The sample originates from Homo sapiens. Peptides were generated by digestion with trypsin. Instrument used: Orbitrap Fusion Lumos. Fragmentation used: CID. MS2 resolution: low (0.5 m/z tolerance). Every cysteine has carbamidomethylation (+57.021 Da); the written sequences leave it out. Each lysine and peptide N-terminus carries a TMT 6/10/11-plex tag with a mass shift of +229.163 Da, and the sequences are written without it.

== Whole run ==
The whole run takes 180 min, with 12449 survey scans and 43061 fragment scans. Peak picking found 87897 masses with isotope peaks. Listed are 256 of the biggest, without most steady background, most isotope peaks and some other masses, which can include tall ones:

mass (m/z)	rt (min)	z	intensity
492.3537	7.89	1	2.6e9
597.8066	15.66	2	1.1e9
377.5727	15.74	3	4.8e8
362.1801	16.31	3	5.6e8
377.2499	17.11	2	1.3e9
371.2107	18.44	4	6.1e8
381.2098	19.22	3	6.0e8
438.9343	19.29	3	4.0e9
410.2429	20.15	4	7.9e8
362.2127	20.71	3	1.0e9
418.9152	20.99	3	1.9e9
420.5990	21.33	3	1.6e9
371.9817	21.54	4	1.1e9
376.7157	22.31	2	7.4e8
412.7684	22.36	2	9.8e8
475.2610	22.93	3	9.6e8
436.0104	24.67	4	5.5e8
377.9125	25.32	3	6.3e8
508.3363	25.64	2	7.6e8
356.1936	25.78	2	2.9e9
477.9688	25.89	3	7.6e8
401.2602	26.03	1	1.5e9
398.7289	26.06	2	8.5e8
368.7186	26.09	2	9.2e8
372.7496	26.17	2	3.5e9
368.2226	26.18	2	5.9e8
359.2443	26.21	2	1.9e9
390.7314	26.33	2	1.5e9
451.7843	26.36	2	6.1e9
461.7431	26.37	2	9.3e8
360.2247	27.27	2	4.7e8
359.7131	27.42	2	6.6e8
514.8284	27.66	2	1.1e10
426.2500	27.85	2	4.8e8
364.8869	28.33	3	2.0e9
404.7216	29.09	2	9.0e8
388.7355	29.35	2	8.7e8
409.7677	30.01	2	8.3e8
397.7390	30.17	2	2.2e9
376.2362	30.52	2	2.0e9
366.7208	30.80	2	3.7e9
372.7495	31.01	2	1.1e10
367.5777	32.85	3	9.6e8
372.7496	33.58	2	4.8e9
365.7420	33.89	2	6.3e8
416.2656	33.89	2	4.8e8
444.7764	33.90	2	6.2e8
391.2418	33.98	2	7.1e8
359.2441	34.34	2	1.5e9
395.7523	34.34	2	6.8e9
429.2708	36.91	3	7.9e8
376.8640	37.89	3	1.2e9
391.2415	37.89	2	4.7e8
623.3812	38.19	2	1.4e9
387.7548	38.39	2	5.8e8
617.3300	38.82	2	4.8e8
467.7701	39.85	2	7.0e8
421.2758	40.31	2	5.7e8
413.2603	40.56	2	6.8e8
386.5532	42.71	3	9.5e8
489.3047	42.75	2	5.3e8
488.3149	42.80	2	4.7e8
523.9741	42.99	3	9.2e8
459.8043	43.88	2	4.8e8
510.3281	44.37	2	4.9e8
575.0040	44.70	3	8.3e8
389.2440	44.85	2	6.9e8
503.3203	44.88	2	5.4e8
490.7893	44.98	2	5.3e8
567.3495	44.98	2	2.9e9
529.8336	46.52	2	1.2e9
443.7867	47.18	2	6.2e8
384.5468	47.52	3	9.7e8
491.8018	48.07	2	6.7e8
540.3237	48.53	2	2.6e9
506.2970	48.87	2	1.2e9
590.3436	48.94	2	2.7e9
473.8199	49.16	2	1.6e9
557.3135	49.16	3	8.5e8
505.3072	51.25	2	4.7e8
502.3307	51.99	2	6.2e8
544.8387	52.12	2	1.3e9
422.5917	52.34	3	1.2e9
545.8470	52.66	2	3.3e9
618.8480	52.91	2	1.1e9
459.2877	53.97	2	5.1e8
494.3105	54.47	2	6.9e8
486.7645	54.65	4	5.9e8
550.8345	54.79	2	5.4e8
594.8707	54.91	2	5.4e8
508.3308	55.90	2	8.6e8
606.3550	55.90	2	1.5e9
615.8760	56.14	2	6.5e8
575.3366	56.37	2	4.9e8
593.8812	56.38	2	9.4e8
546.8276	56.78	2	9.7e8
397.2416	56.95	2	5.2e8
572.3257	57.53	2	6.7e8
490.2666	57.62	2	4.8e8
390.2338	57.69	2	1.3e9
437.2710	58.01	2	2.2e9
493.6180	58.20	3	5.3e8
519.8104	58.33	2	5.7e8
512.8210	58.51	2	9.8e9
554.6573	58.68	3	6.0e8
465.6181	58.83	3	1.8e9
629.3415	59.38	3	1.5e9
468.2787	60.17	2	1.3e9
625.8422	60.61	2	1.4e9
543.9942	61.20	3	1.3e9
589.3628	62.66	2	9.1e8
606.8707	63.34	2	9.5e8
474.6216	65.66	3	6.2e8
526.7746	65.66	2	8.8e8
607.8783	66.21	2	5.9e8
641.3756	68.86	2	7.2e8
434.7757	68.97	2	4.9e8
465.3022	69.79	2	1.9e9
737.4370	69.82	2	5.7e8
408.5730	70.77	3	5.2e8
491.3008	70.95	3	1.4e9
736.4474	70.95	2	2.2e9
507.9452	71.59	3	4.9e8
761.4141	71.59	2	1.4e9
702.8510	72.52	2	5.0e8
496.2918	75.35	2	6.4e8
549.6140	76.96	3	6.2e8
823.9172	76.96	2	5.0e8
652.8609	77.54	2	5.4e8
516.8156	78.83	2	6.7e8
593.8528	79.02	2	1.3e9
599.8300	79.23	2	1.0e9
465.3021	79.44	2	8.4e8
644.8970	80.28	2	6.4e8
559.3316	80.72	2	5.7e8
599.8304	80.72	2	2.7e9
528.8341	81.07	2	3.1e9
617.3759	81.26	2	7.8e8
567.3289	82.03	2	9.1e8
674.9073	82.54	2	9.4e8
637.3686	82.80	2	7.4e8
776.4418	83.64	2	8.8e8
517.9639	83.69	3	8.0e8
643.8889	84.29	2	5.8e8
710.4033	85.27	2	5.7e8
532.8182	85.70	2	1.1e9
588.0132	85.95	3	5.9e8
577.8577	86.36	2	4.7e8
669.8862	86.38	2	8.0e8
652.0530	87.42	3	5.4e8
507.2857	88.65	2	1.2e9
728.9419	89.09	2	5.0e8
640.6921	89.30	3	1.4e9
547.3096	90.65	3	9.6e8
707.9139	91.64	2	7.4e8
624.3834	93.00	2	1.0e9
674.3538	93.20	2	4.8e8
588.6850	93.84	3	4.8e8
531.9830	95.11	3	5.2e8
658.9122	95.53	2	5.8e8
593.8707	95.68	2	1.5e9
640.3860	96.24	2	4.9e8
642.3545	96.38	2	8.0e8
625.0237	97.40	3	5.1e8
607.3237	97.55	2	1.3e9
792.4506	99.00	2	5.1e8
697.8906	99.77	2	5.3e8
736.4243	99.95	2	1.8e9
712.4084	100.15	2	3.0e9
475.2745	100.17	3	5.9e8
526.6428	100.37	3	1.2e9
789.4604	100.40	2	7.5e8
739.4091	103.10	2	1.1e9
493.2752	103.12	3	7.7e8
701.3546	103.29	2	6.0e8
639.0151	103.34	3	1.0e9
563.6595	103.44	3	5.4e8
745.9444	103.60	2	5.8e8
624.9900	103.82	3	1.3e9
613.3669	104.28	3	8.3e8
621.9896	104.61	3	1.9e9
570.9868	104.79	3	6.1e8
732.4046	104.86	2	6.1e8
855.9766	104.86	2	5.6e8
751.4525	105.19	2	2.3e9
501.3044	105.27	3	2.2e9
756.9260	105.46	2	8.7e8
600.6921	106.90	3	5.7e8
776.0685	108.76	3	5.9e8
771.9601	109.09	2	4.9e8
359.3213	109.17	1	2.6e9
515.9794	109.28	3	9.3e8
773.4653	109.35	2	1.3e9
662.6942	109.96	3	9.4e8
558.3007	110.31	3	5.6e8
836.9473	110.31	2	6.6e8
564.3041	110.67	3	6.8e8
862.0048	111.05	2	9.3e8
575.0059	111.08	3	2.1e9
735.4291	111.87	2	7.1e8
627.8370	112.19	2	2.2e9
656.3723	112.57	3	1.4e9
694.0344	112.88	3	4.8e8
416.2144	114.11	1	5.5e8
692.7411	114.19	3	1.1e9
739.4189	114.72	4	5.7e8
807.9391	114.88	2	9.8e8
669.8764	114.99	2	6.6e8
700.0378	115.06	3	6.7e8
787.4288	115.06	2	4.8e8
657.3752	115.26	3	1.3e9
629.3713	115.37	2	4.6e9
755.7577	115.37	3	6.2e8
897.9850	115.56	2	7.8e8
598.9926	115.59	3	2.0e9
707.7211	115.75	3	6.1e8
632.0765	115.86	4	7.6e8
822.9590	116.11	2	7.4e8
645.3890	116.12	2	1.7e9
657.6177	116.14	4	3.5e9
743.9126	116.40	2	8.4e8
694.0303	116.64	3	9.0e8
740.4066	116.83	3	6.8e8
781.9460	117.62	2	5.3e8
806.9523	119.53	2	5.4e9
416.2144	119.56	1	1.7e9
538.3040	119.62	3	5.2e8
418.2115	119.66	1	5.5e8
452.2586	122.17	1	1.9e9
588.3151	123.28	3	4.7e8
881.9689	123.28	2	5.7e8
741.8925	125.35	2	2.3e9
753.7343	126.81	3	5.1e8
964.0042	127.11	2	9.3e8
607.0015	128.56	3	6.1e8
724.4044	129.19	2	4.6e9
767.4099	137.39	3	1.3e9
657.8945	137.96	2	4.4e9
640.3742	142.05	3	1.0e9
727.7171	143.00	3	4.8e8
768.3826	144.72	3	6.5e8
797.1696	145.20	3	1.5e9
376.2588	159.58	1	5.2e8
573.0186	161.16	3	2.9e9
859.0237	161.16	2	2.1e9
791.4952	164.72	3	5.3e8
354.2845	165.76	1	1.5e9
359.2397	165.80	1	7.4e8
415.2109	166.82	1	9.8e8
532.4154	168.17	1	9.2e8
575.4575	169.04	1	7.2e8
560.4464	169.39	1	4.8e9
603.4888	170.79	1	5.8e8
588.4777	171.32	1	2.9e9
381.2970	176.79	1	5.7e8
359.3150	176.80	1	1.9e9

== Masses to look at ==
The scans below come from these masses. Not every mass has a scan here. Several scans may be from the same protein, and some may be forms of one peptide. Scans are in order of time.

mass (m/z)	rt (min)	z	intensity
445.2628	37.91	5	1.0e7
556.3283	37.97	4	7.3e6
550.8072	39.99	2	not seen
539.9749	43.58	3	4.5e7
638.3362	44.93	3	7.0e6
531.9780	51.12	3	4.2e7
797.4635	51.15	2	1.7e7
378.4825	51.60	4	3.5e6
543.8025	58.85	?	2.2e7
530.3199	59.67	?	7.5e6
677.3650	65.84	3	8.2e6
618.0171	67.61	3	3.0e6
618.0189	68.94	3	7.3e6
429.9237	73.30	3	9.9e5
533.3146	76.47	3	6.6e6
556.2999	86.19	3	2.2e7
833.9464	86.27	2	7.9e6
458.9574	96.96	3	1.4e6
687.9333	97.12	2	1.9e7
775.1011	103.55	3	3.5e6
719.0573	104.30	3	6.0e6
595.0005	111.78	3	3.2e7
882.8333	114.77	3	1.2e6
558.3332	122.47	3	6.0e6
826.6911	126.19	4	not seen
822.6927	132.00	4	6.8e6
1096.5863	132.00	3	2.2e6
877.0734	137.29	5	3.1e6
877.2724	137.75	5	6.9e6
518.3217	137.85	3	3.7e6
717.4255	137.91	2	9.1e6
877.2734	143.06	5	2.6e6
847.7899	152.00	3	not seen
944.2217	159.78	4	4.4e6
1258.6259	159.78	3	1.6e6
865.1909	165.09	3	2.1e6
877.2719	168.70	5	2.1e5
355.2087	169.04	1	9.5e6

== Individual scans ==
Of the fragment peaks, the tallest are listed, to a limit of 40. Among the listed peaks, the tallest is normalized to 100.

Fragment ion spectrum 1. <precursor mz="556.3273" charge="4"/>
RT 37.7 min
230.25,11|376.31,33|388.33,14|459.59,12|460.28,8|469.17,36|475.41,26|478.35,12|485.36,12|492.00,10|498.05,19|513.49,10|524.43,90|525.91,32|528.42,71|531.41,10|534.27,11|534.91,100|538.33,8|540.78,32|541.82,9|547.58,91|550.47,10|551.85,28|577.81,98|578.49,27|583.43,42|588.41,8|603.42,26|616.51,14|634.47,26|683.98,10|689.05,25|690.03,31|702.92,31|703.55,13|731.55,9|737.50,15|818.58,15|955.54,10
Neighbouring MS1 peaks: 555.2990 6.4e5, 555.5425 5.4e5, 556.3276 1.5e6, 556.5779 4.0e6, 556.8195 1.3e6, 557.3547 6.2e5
Top hit: TEAHKEIHSQQVK (confidence 0.99)
Assignments:
m/z 376.31: y1
m/z 475.41: y2
m/z 603.42: y3
m/z 731.55: y4
m/z 818.58: y5
m/z 955.54: y6
m/z 478.35: y6(2+)
m/z 534.91: y7(2+)
m/z 460.28: b2
m/z 531.41: b3
m/z 577.81: b6(2+)
m/z 634.47: b7(2+)
m/z 702.92: b8(2+)
m/z 469.17: b8(3+)
m/z 540.78: b10(3+)
m/z 583.43: b11(3+)
m/z 616.51: b12(3+)
m/z 737.50: b9-18(2+)

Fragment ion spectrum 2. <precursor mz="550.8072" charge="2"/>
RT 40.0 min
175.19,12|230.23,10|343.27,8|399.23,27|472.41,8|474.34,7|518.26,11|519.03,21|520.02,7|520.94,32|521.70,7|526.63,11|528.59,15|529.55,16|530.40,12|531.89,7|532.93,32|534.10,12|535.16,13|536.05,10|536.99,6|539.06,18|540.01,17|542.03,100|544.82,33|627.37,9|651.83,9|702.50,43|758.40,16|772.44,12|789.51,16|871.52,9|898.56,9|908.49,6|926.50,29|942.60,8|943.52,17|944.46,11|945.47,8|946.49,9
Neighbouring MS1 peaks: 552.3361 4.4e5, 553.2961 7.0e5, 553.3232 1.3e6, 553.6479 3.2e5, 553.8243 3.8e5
Top hit: LMVESHR (confidence 0.95)
Assignments:
m/z 175.19: y1
m/z 399.23: y3
m/z 627.37: y5
m/z 758.40: y6
m/z 343.27: b1
m/z 474.34: b2
m/z 702.50: b4
m/z 789.51: b5
m/z 926.50: b6
m/z 908.49: b6-18
m/z 898.56: a6
m/z 542.03: p-18(2+)

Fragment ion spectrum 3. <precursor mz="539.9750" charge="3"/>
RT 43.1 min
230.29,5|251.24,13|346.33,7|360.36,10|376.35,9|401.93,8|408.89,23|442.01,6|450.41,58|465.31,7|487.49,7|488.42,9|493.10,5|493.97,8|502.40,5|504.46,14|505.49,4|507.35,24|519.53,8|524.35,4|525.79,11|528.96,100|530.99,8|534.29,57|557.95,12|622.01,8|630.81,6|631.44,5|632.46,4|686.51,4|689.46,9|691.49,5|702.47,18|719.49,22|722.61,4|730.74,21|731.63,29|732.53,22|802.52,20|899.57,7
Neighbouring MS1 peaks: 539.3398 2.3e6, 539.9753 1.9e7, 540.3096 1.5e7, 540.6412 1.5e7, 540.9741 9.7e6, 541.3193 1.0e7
Top hit: YHIQQSQQK (confidence 0.98)
Assignments:
m/z 376.35: y1
m/z 504.46: y2
m/z 719.49: y4
m/z 360.36: y4(2+)
m/z 488.42: y6(2+)
m/z 899.57: b5
m/z 450.41: b5(2+)
m/z 493.97: b6(2+)
m/z 557.95: b7(2+)
m/z 622.01: b8(2+)
m/z 487.49: y2-17
m/z 702.47: y4-17
m/z 502.40: a2
m/z 534.29: p-18(3+)
m/z 505.49: y2+i

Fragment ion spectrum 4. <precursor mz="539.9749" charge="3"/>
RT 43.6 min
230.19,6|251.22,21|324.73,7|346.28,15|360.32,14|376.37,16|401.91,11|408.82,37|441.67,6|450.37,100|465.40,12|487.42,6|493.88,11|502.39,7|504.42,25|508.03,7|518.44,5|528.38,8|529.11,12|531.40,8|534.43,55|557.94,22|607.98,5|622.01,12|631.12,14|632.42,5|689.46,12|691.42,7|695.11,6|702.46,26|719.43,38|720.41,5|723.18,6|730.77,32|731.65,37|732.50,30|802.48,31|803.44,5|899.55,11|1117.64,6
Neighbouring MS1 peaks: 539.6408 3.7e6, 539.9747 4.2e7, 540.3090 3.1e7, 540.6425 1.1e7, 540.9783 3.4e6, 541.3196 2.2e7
Same precursor as scan 3. Shared peaks include scan 3's b5(2+), b6(2+), b7(2+), b8(2+), y1, y2, y4 and y4(2+).
Top hit: YHIQQSQQK (confidence 0.98)
Assignments:
m/z 376.37: y1
m/z 504.42: y2
m/z 632.42: y3
m/z 719.43: y4
m/z 360.32: y4(2+)
m/z 899.55: b5
m/z 450.37: b5(2+)
m/z 493.88: b6(2+)
m/z 557.94: b7(2+)
m/z 622.01: b8(2+)
m/z 487.42: y2-17
m/z 702.46: y4-17
m/z 502.39: a2
m/z 534.43: p-18(3+)
m/z 720.41: y4+i

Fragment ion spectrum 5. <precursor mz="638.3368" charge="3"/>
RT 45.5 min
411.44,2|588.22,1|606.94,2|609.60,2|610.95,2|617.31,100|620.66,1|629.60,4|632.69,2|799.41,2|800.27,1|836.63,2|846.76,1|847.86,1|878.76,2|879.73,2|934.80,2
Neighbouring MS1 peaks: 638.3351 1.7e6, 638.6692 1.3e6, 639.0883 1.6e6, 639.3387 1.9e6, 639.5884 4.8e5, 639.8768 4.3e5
Top hit: no reliable match

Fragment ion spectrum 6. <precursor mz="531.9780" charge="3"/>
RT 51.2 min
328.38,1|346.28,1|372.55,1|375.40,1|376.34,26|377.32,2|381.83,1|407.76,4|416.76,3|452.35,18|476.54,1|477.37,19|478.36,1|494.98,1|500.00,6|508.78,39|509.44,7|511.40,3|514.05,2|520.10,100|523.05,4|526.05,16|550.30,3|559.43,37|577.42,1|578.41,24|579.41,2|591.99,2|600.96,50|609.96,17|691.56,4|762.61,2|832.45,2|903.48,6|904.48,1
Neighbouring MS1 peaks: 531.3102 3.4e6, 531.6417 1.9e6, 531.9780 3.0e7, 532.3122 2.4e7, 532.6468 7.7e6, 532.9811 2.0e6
Top hit: NTSQTAAITTK (confidence 0.99)
Assignments:
m/z 376.34: y1
m/z 477.37: y2
m/z 578.41: y3
m/z 691.56: y4
m/z 762.61: y5
m/z 832.45: b6
m/z 416.76: b6(2+)
m/z 903.48: b7
m/z 452.35: b7(2+)
m/z 508.78: b8(2+)
m/z 559.43: b9(2+)
m/z 609.96: b10(2+)
m/z 523.05: y8-18(2+)
m/z 407.76: b6-18(2+)
m/z 500.00: b8-18(2+)
m/z 550.30: b9-18(2+)
m/z 600.96: b10-18(2+)
m/z 526.05: p-18(3+)
m/z 377.32: y1+i
m/z 478.36: y2+i
m/z 579.41: y3+i
m/z 904.48: b7+i

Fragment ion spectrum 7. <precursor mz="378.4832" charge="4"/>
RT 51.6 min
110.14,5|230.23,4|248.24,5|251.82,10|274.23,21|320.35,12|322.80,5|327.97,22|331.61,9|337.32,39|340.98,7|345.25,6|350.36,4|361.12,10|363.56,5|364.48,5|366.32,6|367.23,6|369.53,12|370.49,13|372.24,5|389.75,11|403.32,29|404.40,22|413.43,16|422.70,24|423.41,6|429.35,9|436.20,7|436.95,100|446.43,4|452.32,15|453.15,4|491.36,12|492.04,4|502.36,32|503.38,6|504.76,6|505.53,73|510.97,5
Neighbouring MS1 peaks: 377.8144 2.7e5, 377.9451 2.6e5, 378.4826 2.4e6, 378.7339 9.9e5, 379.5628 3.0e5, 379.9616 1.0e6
Top hit: DKGLHVEVR (confidence 0.99)
Assignments:
m/z 274.23: y2
m/z 403.32: y3
m/z 502.36: y4
m/z 320.35: y5(2+)
m/z 389.75: y8(3+)
m/z 345.25: b1
m/z 436.95: b4(2+)
m/z 505.53: b5(2+)
m/z 337.32: b5(3+)
m/z 370.49: b6(3+)
m/z 413.43: b7(3+)
m/z 251.82: y4(2+) or y6(3+)
m/z 110.14: imm H
m/z 503.38: y4+i

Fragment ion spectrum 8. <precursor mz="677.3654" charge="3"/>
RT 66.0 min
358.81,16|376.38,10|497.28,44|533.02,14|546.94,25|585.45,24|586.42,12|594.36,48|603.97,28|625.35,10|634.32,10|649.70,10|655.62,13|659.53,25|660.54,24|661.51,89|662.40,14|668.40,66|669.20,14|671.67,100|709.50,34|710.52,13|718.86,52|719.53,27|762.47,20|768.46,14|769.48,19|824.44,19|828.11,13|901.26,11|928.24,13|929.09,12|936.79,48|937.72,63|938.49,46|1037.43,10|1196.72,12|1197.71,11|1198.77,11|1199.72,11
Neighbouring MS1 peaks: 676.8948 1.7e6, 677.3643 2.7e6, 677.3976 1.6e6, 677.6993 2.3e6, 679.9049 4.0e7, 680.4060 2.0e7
Top hit: KEYNVNDDSMK (confidence 0.99)
Assignments:
m/z 376.38: y1
m/z 594.36: y3
m/z 709.50: y4
m/z 824.44: y5
m/z 1037.43: y7
m/z 358.81: b2(2+)
m/z 497.28: b4(2+)
m/z 546.94: b5(2+)
m/z 603.97: b6(2+)
m/z 661.51: b7(2+)
m/z 718.86: b8(2+)
m/z 762.47: b9(2+)
m/z 828.11: b10(2+)
m/z 671.67: p-18(3+)
m/z 710.52: y4+i

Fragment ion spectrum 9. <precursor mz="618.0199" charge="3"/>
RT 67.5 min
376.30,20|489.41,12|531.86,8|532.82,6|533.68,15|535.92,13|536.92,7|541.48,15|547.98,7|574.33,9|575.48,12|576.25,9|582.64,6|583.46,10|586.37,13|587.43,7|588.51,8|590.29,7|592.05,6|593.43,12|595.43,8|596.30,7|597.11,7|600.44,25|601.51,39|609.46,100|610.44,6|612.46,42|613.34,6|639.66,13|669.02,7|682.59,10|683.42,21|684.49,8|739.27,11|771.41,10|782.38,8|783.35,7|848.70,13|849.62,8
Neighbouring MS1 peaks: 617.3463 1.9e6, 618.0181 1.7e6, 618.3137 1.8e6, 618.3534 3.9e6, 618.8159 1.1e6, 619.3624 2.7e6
Top hit: no confident match

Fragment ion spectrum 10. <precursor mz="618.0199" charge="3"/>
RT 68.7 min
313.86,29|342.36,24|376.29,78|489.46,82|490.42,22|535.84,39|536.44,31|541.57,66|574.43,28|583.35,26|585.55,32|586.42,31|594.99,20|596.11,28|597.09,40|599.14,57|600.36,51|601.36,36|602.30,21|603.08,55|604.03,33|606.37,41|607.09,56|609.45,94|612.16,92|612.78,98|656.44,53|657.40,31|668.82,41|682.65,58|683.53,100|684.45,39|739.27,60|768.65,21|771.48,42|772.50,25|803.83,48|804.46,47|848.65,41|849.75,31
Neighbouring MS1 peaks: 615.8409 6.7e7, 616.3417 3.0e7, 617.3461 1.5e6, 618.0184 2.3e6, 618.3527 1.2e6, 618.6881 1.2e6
Top hit: VNNVN[Deamidated]GNQVGHLK (confidence 0.90)
Assignments:
m/z 376.29: y1
m/z 489.46: y2
m/z 313.86: y3(2+)
m/z 683.53: y4
m/z 541.57: y8(2+)
m/z 599.14: y9(2+)
m/z 656.44: b4
m/z 771.48: b5
m/z 535.84: b8(2+)
m/z 585.55: b9(2+)
m/z 682.65: b11(2+)
m/z 739.27: b12(2+)
m/z 342.36: y4(2+) or y7(3+)
m/z 612.16: p-18(3+)
m/z 490.42: y2+i
m/z 684.45: y4+i
m/z 772.50: b5+i

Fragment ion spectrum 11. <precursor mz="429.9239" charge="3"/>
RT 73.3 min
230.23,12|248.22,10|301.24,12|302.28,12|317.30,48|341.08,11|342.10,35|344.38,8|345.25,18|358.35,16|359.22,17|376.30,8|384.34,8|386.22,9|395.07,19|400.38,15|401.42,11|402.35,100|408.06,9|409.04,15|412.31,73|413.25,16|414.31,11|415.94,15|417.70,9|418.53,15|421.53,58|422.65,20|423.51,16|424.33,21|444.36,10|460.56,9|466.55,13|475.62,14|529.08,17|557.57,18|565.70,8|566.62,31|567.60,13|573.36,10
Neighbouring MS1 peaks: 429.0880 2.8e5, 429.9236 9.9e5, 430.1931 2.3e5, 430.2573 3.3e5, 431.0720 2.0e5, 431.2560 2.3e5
Top hit: SRLEEVLGR (confidence 0.98)
Assignments:
m/z 345.25: y3
m/z 444.36: y4
m/z 573.36: y5
m/z 317.30: b1
m/z 358.35: b4(2+)
m/z 529.08: b7(2+)
m/z 557.57: b8(2+)

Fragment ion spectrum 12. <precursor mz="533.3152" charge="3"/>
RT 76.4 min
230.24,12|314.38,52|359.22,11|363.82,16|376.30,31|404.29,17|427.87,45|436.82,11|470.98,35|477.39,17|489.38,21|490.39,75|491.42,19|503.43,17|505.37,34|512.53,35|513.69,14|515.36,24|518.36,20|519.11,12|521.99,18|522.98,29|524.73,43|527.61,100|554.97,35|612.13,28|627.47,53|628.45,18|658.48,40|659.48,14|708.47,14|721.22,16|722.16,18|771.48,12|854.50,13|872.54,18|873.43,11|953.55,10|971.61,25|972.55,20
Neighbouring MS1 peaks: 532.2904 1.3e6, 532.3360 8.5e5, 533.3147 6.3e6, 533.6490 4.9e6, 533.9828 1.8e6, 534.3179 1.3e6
Top hit: GLEEITVHNK (confidence 0.99)
Assignments:
m/z 376.30: y1
m/z 490.39: y2
m/z 627.47: y3
m/z 363.82: y4(2+)
m/z 470.98: y6(2+)
m/z 658.48: b4
m/z 771.48: b5
m/z 872.54: b6
m/z 436.82: b6(2+)
m/z 971.61: b7
m/z 554.97: b8(2+)
m/z 612.13: b9(2+)
m/z 708.47: y4-18
m/z 854.50: b6-18
m/z 427.87: b6-18(2+)
m/z 477.39: b7-18(2+)
m/z 314.38: y6(3+) or y3(2+)
m/z 527.61: p-18(3+)
m/z 491.42: y2+i
m/z 628.45: y3+i
m/z 659.48: b4+i
m/z 873.43: b6+i
m/z 972.55: b7+i

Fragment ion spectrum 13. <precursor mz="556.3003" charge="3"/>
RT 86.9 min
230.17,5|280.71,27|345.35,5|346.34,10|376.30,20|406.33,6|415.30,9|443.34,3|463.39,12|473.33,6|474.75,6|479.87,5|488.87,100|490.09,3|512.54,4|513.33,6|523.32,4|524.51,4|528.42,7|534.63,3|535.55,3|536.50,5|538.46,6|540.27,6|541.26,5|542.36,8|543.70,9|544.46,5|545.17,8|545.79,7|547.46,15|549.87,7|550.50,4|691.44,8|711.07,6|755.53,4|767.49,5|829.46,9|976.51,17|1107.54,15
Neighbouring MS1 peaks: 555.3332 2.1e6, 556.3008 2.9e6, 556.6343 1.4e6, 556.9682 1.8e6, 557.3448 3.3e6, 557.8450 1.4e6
Top hit: ASPQSEFMPSK (confidence 0.99)
Assignments:
m/z 376.30: y1
m/z 463.39: y2
m/z 280.71: y3(2+)
m/z 691.44: y4
m/z 346.34: y4(2+)
m/z 829.46: b6
m/z 415.30: b6(2+)
m/z 976.51: b7
m/z 488.87: b7(2+)
m/z 1107.54: b8
m/z 542.36: y3-18
m/z 406.33: b6-18(2+)
m/z 479.87: b7-18(2+)
m/z 545.17: b8-18(2+)

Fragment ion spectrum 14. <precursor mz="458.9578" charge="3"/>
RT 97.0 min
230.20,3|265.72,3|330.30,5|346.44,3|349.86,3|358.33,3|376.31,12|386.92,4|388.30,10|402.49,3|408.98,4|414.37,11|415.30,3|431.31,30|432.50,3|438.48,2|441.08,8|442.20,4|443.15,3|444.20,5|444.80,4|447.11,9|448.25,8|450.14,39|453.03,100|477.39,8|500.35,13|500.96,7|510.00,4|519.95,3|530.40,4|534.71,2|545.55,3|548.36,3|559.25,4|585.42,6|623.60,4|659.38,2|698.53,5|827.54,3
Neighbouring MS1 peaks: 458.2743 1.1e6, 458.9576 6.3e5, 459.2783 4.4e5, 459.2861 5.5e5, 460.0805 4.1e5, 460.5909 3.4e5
Top hit: EIIIEATK (confidence 0.99)
Assignments:
m/z 376.31: y1
m/z 477.39: y2
m/z 548.36: y3
m/z 585.42: b3
m/z 698.53: b4
m/z 349.86: b4(2+)
m/z 827.54: b5
m/z 414.37: b5(2+)
m/z 450.14: b6(2+)
m/z 358.33: y1-18
m/z 530.40: y3-18
m/z 659.38: y4-18
m/z 441.08: b6-18(2+)
m/z 453.03: p-18(3+)

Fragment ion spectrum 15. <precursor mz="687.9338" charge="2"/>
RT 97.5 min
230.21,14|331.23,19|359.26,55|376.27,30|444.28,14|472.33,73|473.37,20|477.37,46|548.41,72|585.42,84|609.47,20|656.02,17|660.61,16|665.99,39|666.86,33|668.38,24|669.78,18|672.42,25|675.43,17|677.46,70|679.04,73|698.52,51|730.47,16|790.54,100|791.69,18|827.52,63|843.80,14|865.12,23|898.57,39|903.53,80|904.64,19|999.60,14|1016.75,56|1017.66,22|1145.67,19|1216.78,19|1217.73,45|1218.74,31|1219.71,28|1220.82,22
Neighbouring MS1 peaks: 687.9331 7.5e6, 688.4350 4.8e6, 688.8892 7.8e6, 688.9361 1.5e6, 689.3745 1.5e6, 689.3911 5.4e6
Same neutral mass as scan 14, at another charge. Recurring here: scan 14's b3, b4, b5, y1, y2 and y3.
Top hit: EIIIEATK (confidence 0.99)
Assignments:
m/z 376.27: y1
m/z 477.37: y2
m/z 548.41: y3
m/z 677.46: y4
m/z 790.54: y5
m/z 903.53: y6
m/z 1016.75: y7
m/z 359.26: b1
m/z 472.33: b2
m/z 585.42: b3
m/z 698.52: b4
m/z 827.52: b5
m/z 898.57: b6
m/z 999.60: b7
m/z 331.23: a1
m/z 444.28: a2
m/z 679.04: p-18(2+)
m/z 473.37: b2+i
m/z 791.69: y5+i
m/z 904.64: y6+i
m/z 1017.66: y7+i

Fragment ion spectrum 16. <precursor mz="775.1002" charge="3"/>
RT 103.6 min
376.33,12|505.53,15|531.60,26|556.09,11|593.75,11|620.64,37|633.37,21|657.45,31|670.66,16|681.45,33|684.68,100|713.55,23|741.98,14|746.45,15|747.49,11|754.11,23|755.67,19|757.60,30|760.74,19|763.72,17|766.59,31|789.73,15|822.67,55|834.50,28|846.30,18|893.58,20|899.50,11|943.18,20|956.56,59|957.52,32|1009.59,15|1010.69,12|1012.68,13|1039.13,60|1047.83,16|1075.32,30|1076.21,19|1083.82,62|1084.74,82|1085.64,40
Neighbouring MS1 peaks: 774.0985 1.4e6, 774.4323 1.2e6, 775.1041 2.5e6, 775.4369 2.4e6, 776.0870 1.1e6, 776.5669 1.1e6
Top hit: RNSIPIVTEQPLISAGENR (confidence 0.90)
Assignments:
m/z 633.37: y6
m/z 746.45: y7
m/z 956.56: y9
m/z 1084.74: y10
m/z 505.53: b7(2+)
m/z 556.09: b8(2+)
m/z 620.64: b9(2+)
m/z 684.68: b10(2+)
m/z 789.73: b12(2+)
m/z 846.30: b13(2+)
m/z 1075.32: b18(2+)
m/z 893.58: b6-17
m/z 957.52: y9+i
m/z 1085.64: y10+i

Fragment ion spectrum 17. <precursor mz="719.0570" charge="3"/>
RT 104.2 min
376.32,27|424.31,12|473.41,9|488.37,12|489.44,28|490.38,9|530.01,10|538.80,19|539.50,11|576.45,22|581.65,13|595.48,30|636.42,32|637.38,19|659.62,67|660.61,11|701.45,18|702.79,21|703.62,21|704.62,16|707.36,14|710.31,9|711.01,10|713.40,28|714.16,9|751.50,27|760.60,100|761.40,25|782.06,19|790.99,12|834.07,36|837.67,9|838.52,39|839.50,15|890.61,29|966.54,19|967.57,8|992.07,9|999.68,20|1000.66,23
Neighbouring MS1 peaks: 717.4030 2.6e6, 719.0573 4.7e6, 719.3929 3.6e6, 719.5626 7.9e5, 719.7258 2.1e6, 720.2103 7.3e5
Top hit: RCTAEQTLQSDFLK (confidence 0.99)
Assignments:
m/z 376.32: y1
m/z 489.44: y2
m/z 636.42: y3
m/z 751.50: y4
m/z 838.52: y5
m/z 966.54: y6
m/z 424.31: b5(2+)
m/z 488.37: b6(2+)
m/z 538.80: b7(2+)
m/z 595.48: b8(2+)
m/z 659.62: b9(2+)
m/z 760.60: b11(2+)
m/z 834.07: b12(2+)
m/z 890.61: b13(2+)
m/z 713.40: p-18(3+)
m/z 490.38: y2+i
m/z 839.50: y5+i
m/z 967.57: y6+i

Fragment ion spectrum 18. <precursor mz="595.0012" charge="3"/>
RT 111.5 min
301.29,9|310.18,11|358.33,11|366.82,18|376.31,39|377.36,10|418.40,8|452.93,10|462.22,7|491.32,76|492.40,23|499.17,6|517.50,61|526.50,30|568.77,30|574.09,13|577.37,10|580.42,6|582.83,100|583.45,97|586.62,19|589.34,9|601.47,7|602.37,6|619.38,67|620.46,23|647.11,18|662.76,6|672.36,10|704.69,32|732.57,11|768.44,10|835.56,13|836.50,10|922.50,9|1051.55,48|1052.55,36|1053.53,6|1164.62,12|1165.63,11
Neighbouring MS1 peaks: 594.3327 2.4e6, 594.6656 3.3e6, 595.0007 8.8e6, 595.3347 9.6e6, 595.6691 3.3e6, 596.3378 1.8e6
Top hit: ISLEYSELQDK (confidence 0.99)
Assignments:
m/z 376.31: y1
m/z 491.32: y2
m/z 619.38: y3
m/z 310.18: y3(2+)
m/z 732.57: y4
m/z 366.82: y4(2+)
m/z 672.36: b4
m/z 835.56: b5
m/z 418.40: b5(2+)
m/z 922.50: b6
m/z 462.22: b6(2+)
m/z 1051.55: b7
m/z 526.50: b7(2+)
m/z 1164.62: b8
m/z 582.83: b8(2+)
m/z 647.11: b9(2+)
m/z 704.69: b10(2+)
m/z 358.33: y1-18
m/z 601.47: y3-18
m/z 452.93: b6-18(2+)
m/z 517.50: b7-18(2+)
m/z 574.09: b8-18(2+)
m/z 589.34: p-18(3+)
m/z 377.36: y1+i
m/z 492.40: y2+i
m/z 620.46: y3+i
m/z 1052.55: b7+i

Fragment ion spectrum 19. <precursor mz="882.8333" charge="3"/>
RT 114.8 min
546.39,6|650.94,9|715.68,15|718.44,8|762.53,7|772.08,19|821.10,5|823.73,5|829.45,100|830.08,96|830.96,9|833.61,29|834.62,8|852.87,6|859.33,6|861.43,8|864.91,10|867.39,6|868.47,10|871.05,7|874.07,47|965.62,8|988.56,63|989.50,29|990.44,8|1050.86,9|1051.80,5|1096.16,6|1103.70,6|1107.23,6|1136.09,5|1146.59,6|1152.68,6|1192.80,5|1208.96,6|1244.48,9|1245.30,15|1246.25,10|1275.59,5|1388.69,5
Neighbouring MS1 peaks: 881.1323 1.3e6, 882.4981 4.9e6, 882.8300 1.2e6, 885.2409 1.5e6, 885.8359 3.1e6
Top hit: LLTEKQEELDPESELGK picked at isotope +1 (confidence 0.99)
Assignments:
m/z 546.39: y3
m/z 762.53: y5
m/z 988.56: y7
m/z 1103.70: y8
m/z 650.94: b7(2+)
m/z 715.68: b8(2+)
m/z 772.08: b9(2+)
m/z 829.45: b10(2+)
m/z 1050.86: b14(2+)
m/z 1107.23: b15(2+)
m/z 989.50: y7+i

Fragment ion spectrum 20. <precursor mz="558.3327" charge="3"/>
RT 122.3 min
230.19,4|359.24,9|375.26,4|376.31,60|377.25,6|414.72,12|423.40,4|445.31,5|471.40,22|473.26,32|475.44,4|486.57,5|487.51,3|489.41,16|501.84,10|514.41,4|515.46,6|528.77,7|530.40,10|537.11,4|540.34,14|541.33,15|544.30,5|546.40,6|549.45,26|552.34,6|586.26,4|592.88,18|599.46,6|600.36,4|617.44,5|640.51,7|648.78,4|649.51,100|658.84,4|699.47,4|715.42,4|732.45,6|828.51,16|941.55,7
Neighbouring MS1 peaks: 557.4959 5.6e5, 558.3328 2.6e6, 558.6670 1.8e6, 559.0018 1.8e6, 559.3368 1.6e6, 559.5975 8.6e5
Top hit: DLQLEIDQLK (confidence 0.99)
Assignments:
m/z 376.31: y1
m/z 489.41: y2
m/z 617.44: y3
m/z 732.45: y4
m/z 423.40: y5(2+)
m/z 544.30: y7(2+)
m/z 586.26: b3
m/z 699.47: b4
m/z 828.51: b5
m/z 414.72: b5(2+)
m/z 941.55: b6
m/z 528.77: b7(2+)
m/z 592.88: b8(2+)
m/z 649.51: b9(2+)
m/z 359.24: y1-17
m/z 715.42: y4-17
m/z 640.51: b9-18(2+)
m/z 471.40: y2-18 or b6(2+)
m/z 377.25: y1+i

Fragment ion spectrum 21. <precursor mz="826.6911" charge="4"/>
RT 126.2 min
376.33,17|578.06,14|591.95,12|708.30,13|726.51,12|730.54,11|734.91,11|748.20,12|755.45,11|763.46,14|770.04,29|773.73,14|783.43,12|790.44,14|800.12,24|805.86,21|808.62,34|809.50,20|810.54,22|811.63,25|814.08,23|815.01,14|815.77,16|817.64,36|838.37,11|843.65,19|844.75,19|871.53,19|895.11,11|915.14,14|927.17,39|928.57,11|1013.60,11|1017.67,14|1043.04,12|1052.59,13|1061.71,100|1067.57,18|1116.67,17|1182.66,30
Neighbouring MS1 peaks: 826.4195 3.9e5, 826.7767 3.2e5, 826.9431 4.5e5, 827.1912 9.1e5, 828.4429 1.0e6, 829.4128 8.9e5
Top hit: VQPVM[Oxidation]APDVPATPVAPTESQTVLDALQQR (confidence 0.60)
Assignments:
m/z 730.54: y6
m/z 927.17: y17(2+)
m/z 1061.71: y20(2+)
m/z 871.53: b6
m/z 1182.66: b9
m/z 783.43: b5-17

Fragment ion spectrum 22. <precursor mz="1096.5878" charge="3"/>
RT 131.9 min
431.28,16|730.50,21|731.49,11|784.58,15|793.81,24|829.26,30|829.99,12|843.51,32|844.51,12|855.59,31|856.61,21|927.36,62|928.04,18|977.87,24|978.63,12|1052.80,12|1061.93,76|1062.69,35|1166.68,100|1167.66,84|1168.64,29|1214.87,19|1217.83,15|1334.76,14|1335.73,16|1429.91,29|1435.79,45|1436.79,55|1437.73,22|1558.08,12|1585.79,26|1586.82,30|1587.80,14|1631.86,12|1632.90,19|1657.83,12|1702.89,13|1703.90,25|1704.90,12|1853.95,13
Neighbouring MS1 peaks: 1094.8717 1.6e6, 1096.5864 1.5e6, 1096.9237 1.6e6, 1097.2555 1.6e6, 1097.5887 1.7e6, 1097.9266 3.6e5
Top hit: VQPVMAPDVPATPVAPTESQTVLDALQQR (confidence 0.90)
Assignments:
m/z 431.28: y3
m/z 730.50: y6
m/z 843.51: y7
m/z 1585.79: y14
m/z 793.81: y14(2+)
m/z 829.26: y15(2+)
m/z 927.36: y17(2+)
m/z 977.87: y18(2+)
m/z 1061.93: y20(2+)
m/z 855.59: b6
m/z 1166.68: b9
m/z 1334.76: b11
m/z 1435.79: b12
m/z 1631.86: b14
m/z 1702.89: b15
m/z 1052.80: y20-18(2+)
m/z 784.58: b5 or y14-18(2+)
m/z 731.49: y6+i
m/z 844.51: y7+i
m/z 856.61: b6+i
m/z 1167.66: b9+i
m/z 1586.82: y14+i

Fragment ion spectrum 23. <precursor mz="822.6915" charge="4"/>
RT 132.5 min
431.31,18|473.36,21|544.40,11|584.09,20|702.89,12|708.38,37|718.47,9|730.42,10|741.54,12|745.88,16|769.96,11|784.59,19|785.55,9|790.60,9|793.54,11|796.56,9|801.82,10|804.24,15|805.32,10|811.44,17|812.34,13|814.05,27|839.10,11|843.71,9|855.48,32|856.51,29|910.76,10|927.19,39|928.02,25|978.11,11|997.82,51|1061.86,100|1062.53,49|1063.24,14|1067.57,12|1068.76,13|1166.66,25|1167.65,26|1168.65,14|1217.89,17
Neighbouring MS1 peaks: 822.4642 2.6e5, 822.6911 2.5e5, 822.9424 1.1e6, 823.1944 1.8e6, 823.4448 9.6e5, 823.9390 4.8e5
The same neutral mass as scan 22, at another charge. Recurring here: scan 22's b6, b9, y3, y6, y14(2+), y17(2+) and y20(2+).
Top hit: VQPVMAPDVPATPVAPTESQTVLDALQQR (confidence 0.90)
Assignments:
m/z 431.31: y3
m/z 544.40: y4
m/z 730.42: y6
m/z 793.54: y14(2+)
m/z 927.19: y17(2+)
m/z 1061.86: y20(2+)
m/z 855.48: b6
m/z 1067.57: b8
m/z 1166.66: b9
m/z 784.59: b5 or y14-18(2+)

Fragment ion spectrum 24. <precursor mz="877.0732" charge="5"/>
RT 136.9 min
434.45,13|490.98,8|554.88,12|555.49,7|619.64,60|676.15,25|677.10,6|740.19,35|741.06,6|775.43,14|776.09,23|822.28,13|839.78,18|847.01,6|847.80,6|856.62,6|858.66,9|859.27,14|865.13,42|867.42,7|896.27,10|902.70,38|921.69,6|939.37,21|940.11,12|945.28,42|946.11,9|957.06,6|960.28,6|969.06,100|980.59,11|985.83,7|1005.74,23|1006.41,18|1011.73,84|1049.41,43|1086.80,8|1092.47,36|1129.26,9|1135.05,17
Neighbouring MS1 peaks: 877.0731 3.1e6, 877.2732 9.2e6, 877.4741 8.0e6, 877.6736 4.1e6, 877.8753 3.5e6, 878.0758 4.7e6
Top hit: LHEEEIQELQAQIQEQHVQIDVDVSKPDLTAALR (confidence 0.90)
Assignments:
m/z 856.62: y8
m/z 921.69: y15(2+)
m/z 985.83: y16(2+)
m/z 945.28: y23(3+)
m/z 1049.41: y26(3+)
m/z 867.42: b5
m/z 434.45: b5(2+)
m/z 980.59: b6
m/z 490.98: b6(2+)
m/z 554.88: b7(2+)
m/z 619.64: b8(2+)
m/z 676.15: b9(2+)
m/z 740.19: b10(2+)
m/z 775.43: b11(2+)
m/z 839.78: b12(2+)
m/z 960.28: b14(2+)
m/z 896.27: b13(2+) or y22-18(3+)

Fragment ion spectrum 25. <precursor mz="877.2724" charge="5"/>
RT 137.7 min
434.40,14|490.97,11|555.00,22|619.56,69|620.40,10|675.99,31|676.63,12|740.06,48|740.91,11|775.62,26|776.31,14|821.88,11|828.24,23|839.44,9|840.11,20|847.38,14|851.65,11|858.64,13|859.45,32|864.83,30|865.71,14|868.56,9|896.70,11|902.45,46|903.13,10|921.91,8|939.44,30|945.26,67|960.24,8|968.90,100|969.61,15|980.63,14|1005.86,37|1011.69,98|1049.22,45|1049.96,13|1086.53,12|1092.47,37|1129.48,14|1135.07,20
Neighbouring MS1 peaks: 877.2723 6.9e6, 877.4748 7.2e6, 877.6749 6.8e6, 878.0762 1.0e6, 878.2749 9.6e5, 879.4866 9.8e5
Top hit: LHEEEIQELQAQIQEQHVQIDVDVSKPDLTAALR picked at isotope +1 (confidence 0.75)
Assignments:
m/z 821.88: y20(3+)
m/z 902.45: y22(3+)
m/z 945.26: y23(3+)
m/z 968.90: y24(3+)
m/z 1049.22: y26(3+)
m/z 434.40: b5(2+)
m/z 980.63: b6
m/z 490.97: b6(2+)
m/z 555.00: b7(2+)
m/z 619.56: b8(2+)
m/z 675.99: b9(2+)
m/z 740.06: b10(2+)
m/z 775.62: b11(2+)
m/z 960.24: b14(2+)
m/z 864.83: y21(3+) or y14(2+)

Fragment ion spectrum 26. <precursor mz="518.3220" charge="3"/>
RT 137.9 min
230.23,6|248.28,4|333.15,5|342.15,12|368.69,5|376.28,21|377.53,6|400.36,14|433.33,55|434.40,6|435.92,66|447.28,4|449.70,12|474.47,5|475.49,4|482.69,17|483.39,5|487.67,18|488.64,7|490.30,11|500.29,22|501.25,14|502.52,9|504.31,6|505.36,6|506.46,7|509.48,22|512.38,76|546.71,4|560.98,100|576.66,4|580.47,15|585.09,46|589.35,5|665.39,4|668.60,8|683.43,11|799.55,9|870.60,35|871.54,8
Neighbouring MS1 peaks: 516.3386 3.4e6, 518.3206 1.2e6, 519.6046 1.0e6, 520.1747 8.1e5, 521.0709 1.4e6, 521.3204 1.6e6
Top hit: IVLLMAYSGK (confidence 0.99)
Assignments:
m/z 376.28: y1
m/z 433.33: y2
m/z 683.43: y4
m/z 342.15: y4(2+)
m/z 668.60: b4
m/z 799.55: b5
m/z 400.36: b5(2+)
m/z 870.60: b6
m/z 435.92: b6(2+)
m/z 560.98: b8(2+)
m/z 589.35: b9(2+)
m/z 665.39: y4-18
m/z 580.47: b9-18(2+)
m/z 512.38: p-18(3+)
m/z 434.40: y2+i
m/z 871.54: b6+i

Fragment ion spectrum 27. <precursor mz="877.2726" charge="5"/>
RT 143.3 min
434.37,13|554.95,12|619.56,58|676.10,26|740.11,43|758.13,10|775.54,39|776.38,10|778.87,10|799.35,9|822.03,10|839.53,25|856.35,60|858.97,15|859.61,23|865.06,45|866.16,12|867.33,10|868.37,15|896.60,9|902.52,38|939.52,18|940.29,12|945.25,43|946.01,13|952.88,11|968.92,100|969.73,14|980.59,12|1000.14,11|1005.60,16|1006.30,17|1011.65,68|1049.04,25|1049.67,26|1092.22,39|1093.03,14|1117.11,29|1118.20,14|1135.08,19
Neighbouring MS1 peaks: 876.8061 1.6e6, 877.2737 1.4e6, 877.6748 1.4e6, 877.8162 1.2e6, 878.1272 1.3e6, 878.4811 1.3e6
Top hit: LHEEEIQELQAQIQEQHVQIDVDVSKPDLTAALR picked at isotope +1 (confidence 0.85)
Assignments:
m/z 856.35: y8
m/z 758.13: y12(2+)
m/z 822.03: y20(3+)
m/z 902.52: y22(3+)
m/z 945.25: y23(3+)
m/z 968.92: y24(3+)
m/z 1011.65: y25(3+)
m/z 1049.04: y26(3+)
m/z 1092.22: y27(3+)
m/z 434.37: b5(2+)
m/z 980.59: b6
m/z 554.95: b7(2+)
m/z 619.56: b8(2+)
m/z 676.10: b9(2+)
m/z 740.11: b10(2+)
m/z 775.54: b11(2+)

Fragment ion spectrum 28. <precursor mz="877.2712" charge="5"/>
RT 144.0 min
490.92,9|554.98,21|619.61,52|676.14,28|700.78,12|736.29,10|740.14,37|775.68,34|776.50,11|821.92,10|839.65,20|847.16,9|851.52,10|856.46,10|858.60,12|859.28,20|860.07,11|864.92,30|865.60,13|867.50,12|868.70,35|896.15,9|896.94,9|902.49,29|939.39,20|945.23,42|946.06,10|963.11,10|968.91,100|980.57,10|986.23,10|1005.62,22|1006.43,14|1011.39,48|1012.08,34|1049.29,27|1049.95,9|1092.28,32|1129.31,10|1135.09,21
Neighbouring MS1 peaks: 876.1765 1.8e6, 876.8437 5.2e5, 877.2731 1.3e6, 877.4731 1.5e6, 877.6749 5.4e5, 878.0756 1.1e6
Top hit: LHEEEIQELQAQIQEQHVQIDVDVSKPDLTAALR picked at isotope +1 (confidence 0.30) or LHEEEIQELQAQIQEQHVQ[Deamidated]IDVDVSKPDLTAALR (confidence 0.15) or LHEEEIQELQAQIQEQ[Deamidated]HVQIDVDVSKPDLTAALR (confidence 0.10) or LHEEEIQELQAQIQ[Deamidated]EQHVQIDVDVSKPDLTAALR (confidence 0.10)
Assignments (top candidate):
m/z 856.46: y8
m/z 736.29: y18(3+)
m/z 821.92: y20(3+)
m/z 902.49: y22(3+)
m/z 945.23: y23(3+)
m/z 968.91: y24(3+)
m/z 1011.39: y25(3+)
m/z 1092.28: y27(3+)
m/z 867.50: b5
m/z 980.57: b6
m/z 490.92: b6(2+)
m/z 554.98: b7(2+)
m/z 619.61: b8(2+)
m/z 676.14: b9(2+)
m/z 740.14: b10(2+)
m/z 775.68: b11(2+)
m/z 896.15: b13(2+)
m/z 864.92: y21(3+) or y14(2+)

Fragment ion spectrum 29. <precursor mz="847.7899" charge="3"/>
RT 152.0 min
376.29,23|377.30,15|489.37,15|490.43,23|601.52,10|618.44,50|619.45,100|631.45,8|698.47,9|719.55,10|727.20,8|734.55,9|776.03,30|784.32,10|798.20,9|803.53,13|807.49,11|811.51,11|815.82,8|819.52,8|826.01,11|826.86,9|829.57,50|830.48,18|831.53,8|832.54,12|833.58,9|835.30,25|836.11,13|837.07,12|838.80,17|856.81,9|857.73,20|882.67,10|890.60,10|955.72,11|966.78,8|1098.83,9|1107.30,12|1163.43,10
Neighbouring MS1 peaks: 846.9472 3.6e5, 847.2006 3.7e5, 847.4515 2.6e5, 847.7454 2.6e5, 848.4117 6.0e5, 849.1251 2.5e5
Top hit: no reliable match

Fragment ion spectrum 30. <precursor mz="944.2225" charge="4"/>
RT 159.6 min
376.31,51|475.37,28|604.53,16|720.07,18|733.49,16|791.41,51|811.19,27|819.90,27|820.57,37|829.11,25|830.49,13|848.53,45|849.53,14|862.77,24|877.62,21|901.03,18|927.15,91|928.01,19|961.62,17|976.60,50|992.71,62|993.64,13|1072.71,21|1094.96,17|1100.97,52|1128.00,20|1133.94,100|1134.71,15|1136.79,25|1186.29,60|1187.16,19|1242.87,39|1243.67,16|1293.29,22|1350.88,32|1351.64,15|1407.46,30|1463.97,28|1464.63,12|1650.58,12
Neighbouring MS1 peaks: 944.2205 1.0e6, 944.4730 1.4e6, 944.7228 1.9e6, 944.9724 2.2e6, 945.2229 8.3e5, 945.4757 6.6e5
Top hit: ITNDCPEHLESIDVMCQVLTDLIDEEVK (confidence 0.99)
Assignments:
m/z 376.31: y1
m/z 475.37: y2
m/z 604.53: y3
m/z 733.49: y4
m/z 848.53: y5
m/z 961.62: y6
m/z 720.07: b10(2+)
m/z 819.90: b12(2+)
m/z 877.62: b13(2+)
m/z 927.15: b14(2+)
m/z 992.71: b15(2+)
m/z 1072.71: b16(2+)
m/z 1136.79: b17(2+)
m/z 1186.29: b18(2+)
m/z 1242.87: b19(2+)
m/z 1293.29: b20(2+)
m/z 1350.88: b21(2+)
m/z 1407.46: b22(2+)
m/z 1463.97: b23(2+)
m/z 1650.58: b26(2+)
m/z 830.49: y5-18
m/z 1128.00: b17-17(2+) or b17-18(2+)
m/z 849.53: y5+i

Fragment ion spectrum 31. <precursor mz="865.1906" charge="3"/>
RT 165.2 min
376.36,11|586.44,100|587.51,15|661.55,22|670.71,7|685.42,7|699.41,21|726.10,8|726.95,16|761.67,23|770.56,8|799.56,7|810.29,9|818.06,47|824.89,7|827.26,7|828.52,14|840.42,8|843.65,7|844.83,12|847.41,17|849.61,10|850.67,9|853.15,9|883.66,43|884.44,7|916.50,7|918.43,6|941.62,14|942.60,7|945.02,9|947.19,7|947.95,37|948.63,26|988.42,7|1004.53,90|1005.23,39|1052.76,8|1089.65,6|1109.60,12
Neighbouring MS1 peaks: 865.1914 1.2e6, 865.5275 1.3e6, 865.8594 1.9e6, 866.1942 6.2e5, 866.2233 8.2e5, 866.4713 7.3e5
Top hit: SLVVSQFTTFLSLIEIPLK (confidence 0.90)
Assignments:
m/z 376.36: y1
m/z 586.44: y3
m/z 699.41: y4
m/z 828.52: y5
m/z 941.62: y6
m/z 843.65: b6
m/z 726.95: b11(2+)
m/z 770.56: b12(2+)
m/z 827.26: b13(2+)
m/z 883.66: b14(2+)
m/z 947.95: b15(2+)
m/z 1004.53: b16(2+)
m/z 1109.60: b18(2+)
m/z 661.55: b10-18(2+)
m/z 761.67: b12-18(2+)
m/z 818.06: b13-18(2+)
m/z 587.51: y3+i
m/z 942.60: y6+i

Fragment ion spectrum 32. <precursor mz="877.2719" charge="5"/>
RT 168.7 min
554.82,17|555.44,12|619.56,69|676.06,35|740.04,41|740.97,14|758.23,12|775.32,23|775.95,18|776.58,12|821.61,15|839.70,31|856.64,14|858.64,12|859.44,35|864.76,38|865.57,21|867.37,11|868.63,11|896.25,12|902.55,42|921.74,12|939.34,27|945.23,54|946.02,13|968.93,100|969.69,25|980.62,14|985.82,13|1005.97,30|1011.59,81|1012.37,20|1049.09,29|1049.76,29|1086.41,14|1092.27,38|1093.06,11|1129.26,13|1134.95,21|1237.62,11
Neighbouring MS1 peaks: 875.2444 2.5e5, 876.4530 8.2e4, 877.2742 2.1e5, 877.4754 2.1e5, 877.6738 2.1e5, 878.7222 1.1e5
Top hit: LHEEEIQELQAQIQEQHVQIDVDVSKPDLTAALR picked at isotope +1 (confidence 0.65)
Assignments:
m/z 856.64: y8
m/z 758.23: y12(2+)
m/z 921.74: y15(2+)
m/z 985.82: y16(2+)
m/z 864.76: y21(3+)
m/z 902.55: y22(3+)
m/z 945.23: y23(3+)
m/z 968.93: y24(3+)
m/z 1011.59: y25(3+)
m/z 1049.09: y26(3+)
m/z 1092.27: y27(3+)
m/z 1134.95: y28(3+)
m/z 867.37: b5
m/z 980.62: b6
m/z 554.82: b7(2+)
m/z 1237.62: b8
m/z 619.56: b8(2+)
m/z 676.06: b9(2+)
m/z 740.04: b10(2+)
m/z 775.32: b11(2+)
m/z 839.70: b12(2+)

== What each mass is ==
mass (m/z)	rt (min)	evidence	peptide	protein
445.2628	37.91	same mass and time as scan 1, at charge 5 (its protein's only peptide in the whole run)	TEAHKEIHSQQVK	STX18 (rests on one peptide)
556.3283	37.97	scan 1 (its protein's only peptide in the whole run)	TEAHKEIHSQQVK	STX18 (rests on one peptide)
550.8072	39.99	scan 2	LMVESHR	GALK1
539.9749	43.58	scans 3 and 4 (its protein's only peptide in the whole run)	YHIQQSQQK	SNX31 (rests on one peptide)
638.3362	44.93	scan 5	no label	-
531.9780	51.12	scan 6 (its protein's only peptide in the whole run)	NTSQTAAITTK	PPP4R3A (rests on one peptide)
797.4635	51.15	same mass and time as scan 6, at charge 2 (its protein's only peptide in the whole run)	NTSQTAAITTK	PPP4R3A (rests on one peptide)
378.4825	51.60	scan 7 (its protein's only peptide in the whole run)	DKGLHVEVR	MORC2 (rests on one peptide)
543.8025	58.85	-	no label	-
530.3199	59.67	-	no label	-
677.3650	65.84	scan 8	KEYNVNDDSMK	HLTF
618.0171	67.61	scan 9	no label	-
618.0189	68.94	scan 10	VNNVN[Deamidated]GNQVGHLK	HLTF
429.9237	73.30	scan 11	SRLEEVLGR	PDE4DIP
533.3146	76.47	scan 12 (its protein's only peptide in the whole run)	GLEEITVHNK	KIF11 (rests on one peptide)
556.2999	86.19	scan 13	ASPQSEFMPSK	ANLN
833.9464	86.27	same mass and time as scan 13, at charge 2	ASPQSEFMPSK	ANLN
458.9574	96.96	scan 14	EIIIEATK	EXOC8
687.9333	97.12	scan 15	EIIIEATK	EXOC8
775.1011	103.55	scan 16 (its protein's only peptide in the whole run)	RNSIPIVTEQPLISAGENR	GRHL1 (rests on one peptide)
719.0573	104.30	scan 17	RCTAEQTLQSDFLK	CDK12
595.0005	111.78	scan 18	ISLEYSELQDK	RNF40
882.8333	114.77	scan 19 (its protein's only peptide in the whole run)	LLTEKQEELDPESELGK picked at isotope +1	CARD11 (rests on one peptide)
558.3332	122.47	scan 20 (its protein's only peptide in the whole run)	DLQLEIDQLK	CARD11 (or a close relative) (rests on one peptide)
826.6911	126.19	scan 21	VQPVM[Oxidation]APDVPATPVAPTESQTVLDALQQR (uncertain)	CC2D1B, if the peptide is right
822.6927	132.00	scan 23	VQPVMAPDVPATPVAPTESQTVLDALQQR	CC2D1B
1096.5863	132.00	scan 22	VQPVMAPDVPATPVAPTESQTVLDALQQR	CC2D1B
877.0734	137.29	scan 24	LHEEEIQELQAQIQEQHVQIDVDVSKPDLTAALR	VIM
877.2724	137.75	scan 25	LHEEEIQELQAQIQEQHVQIDVDVSKPDLTAALR picked at isotope +1 (uncertain)	VIM, if the peptide is right
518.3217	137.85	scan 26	IVLLMAYSGK	PUS1
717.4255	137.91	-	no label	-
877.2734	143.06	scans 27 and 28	LHEEEIQELQAQIQEQHVQIDVDVSKPDLTAALR picked at isotope +1	VIM
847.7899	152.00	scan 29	no label	-
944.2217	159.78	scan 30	ITNDCPEHLESIDVMCQVLTDLIDEEVK	LYPLAL1
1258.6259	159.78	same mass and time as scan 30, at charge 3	ITNDCPEHLESIDVMCQVLTDLIDEEVK	LYPLAL1
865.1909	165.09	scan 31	SLVVSQFTTFLSLIEIPLK	HLTF
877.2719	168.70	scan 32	LHEEEIQELQAQIQEQHVQIDVDVSKPDLTAALR picked at isotope +1 (uncertain)	VIM, if the peptide is right
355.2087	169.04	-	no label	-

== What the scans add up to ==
- Scans 8, 10 and 31: 3 peptides of Helicase-like transcription factor (HLTF, Q14527). These scans cover residues 100-112, 330-340 and 854-872 of its 1009 residues.
- Scans 19 and 20: 2 peptides of Caspase recruitment domain-containing protein 11 (CARD11, Q9BXL7). These scans cover residues 224-233 and 940-956 of its 1154 residues. 1 of the peptides could also come from a close relative.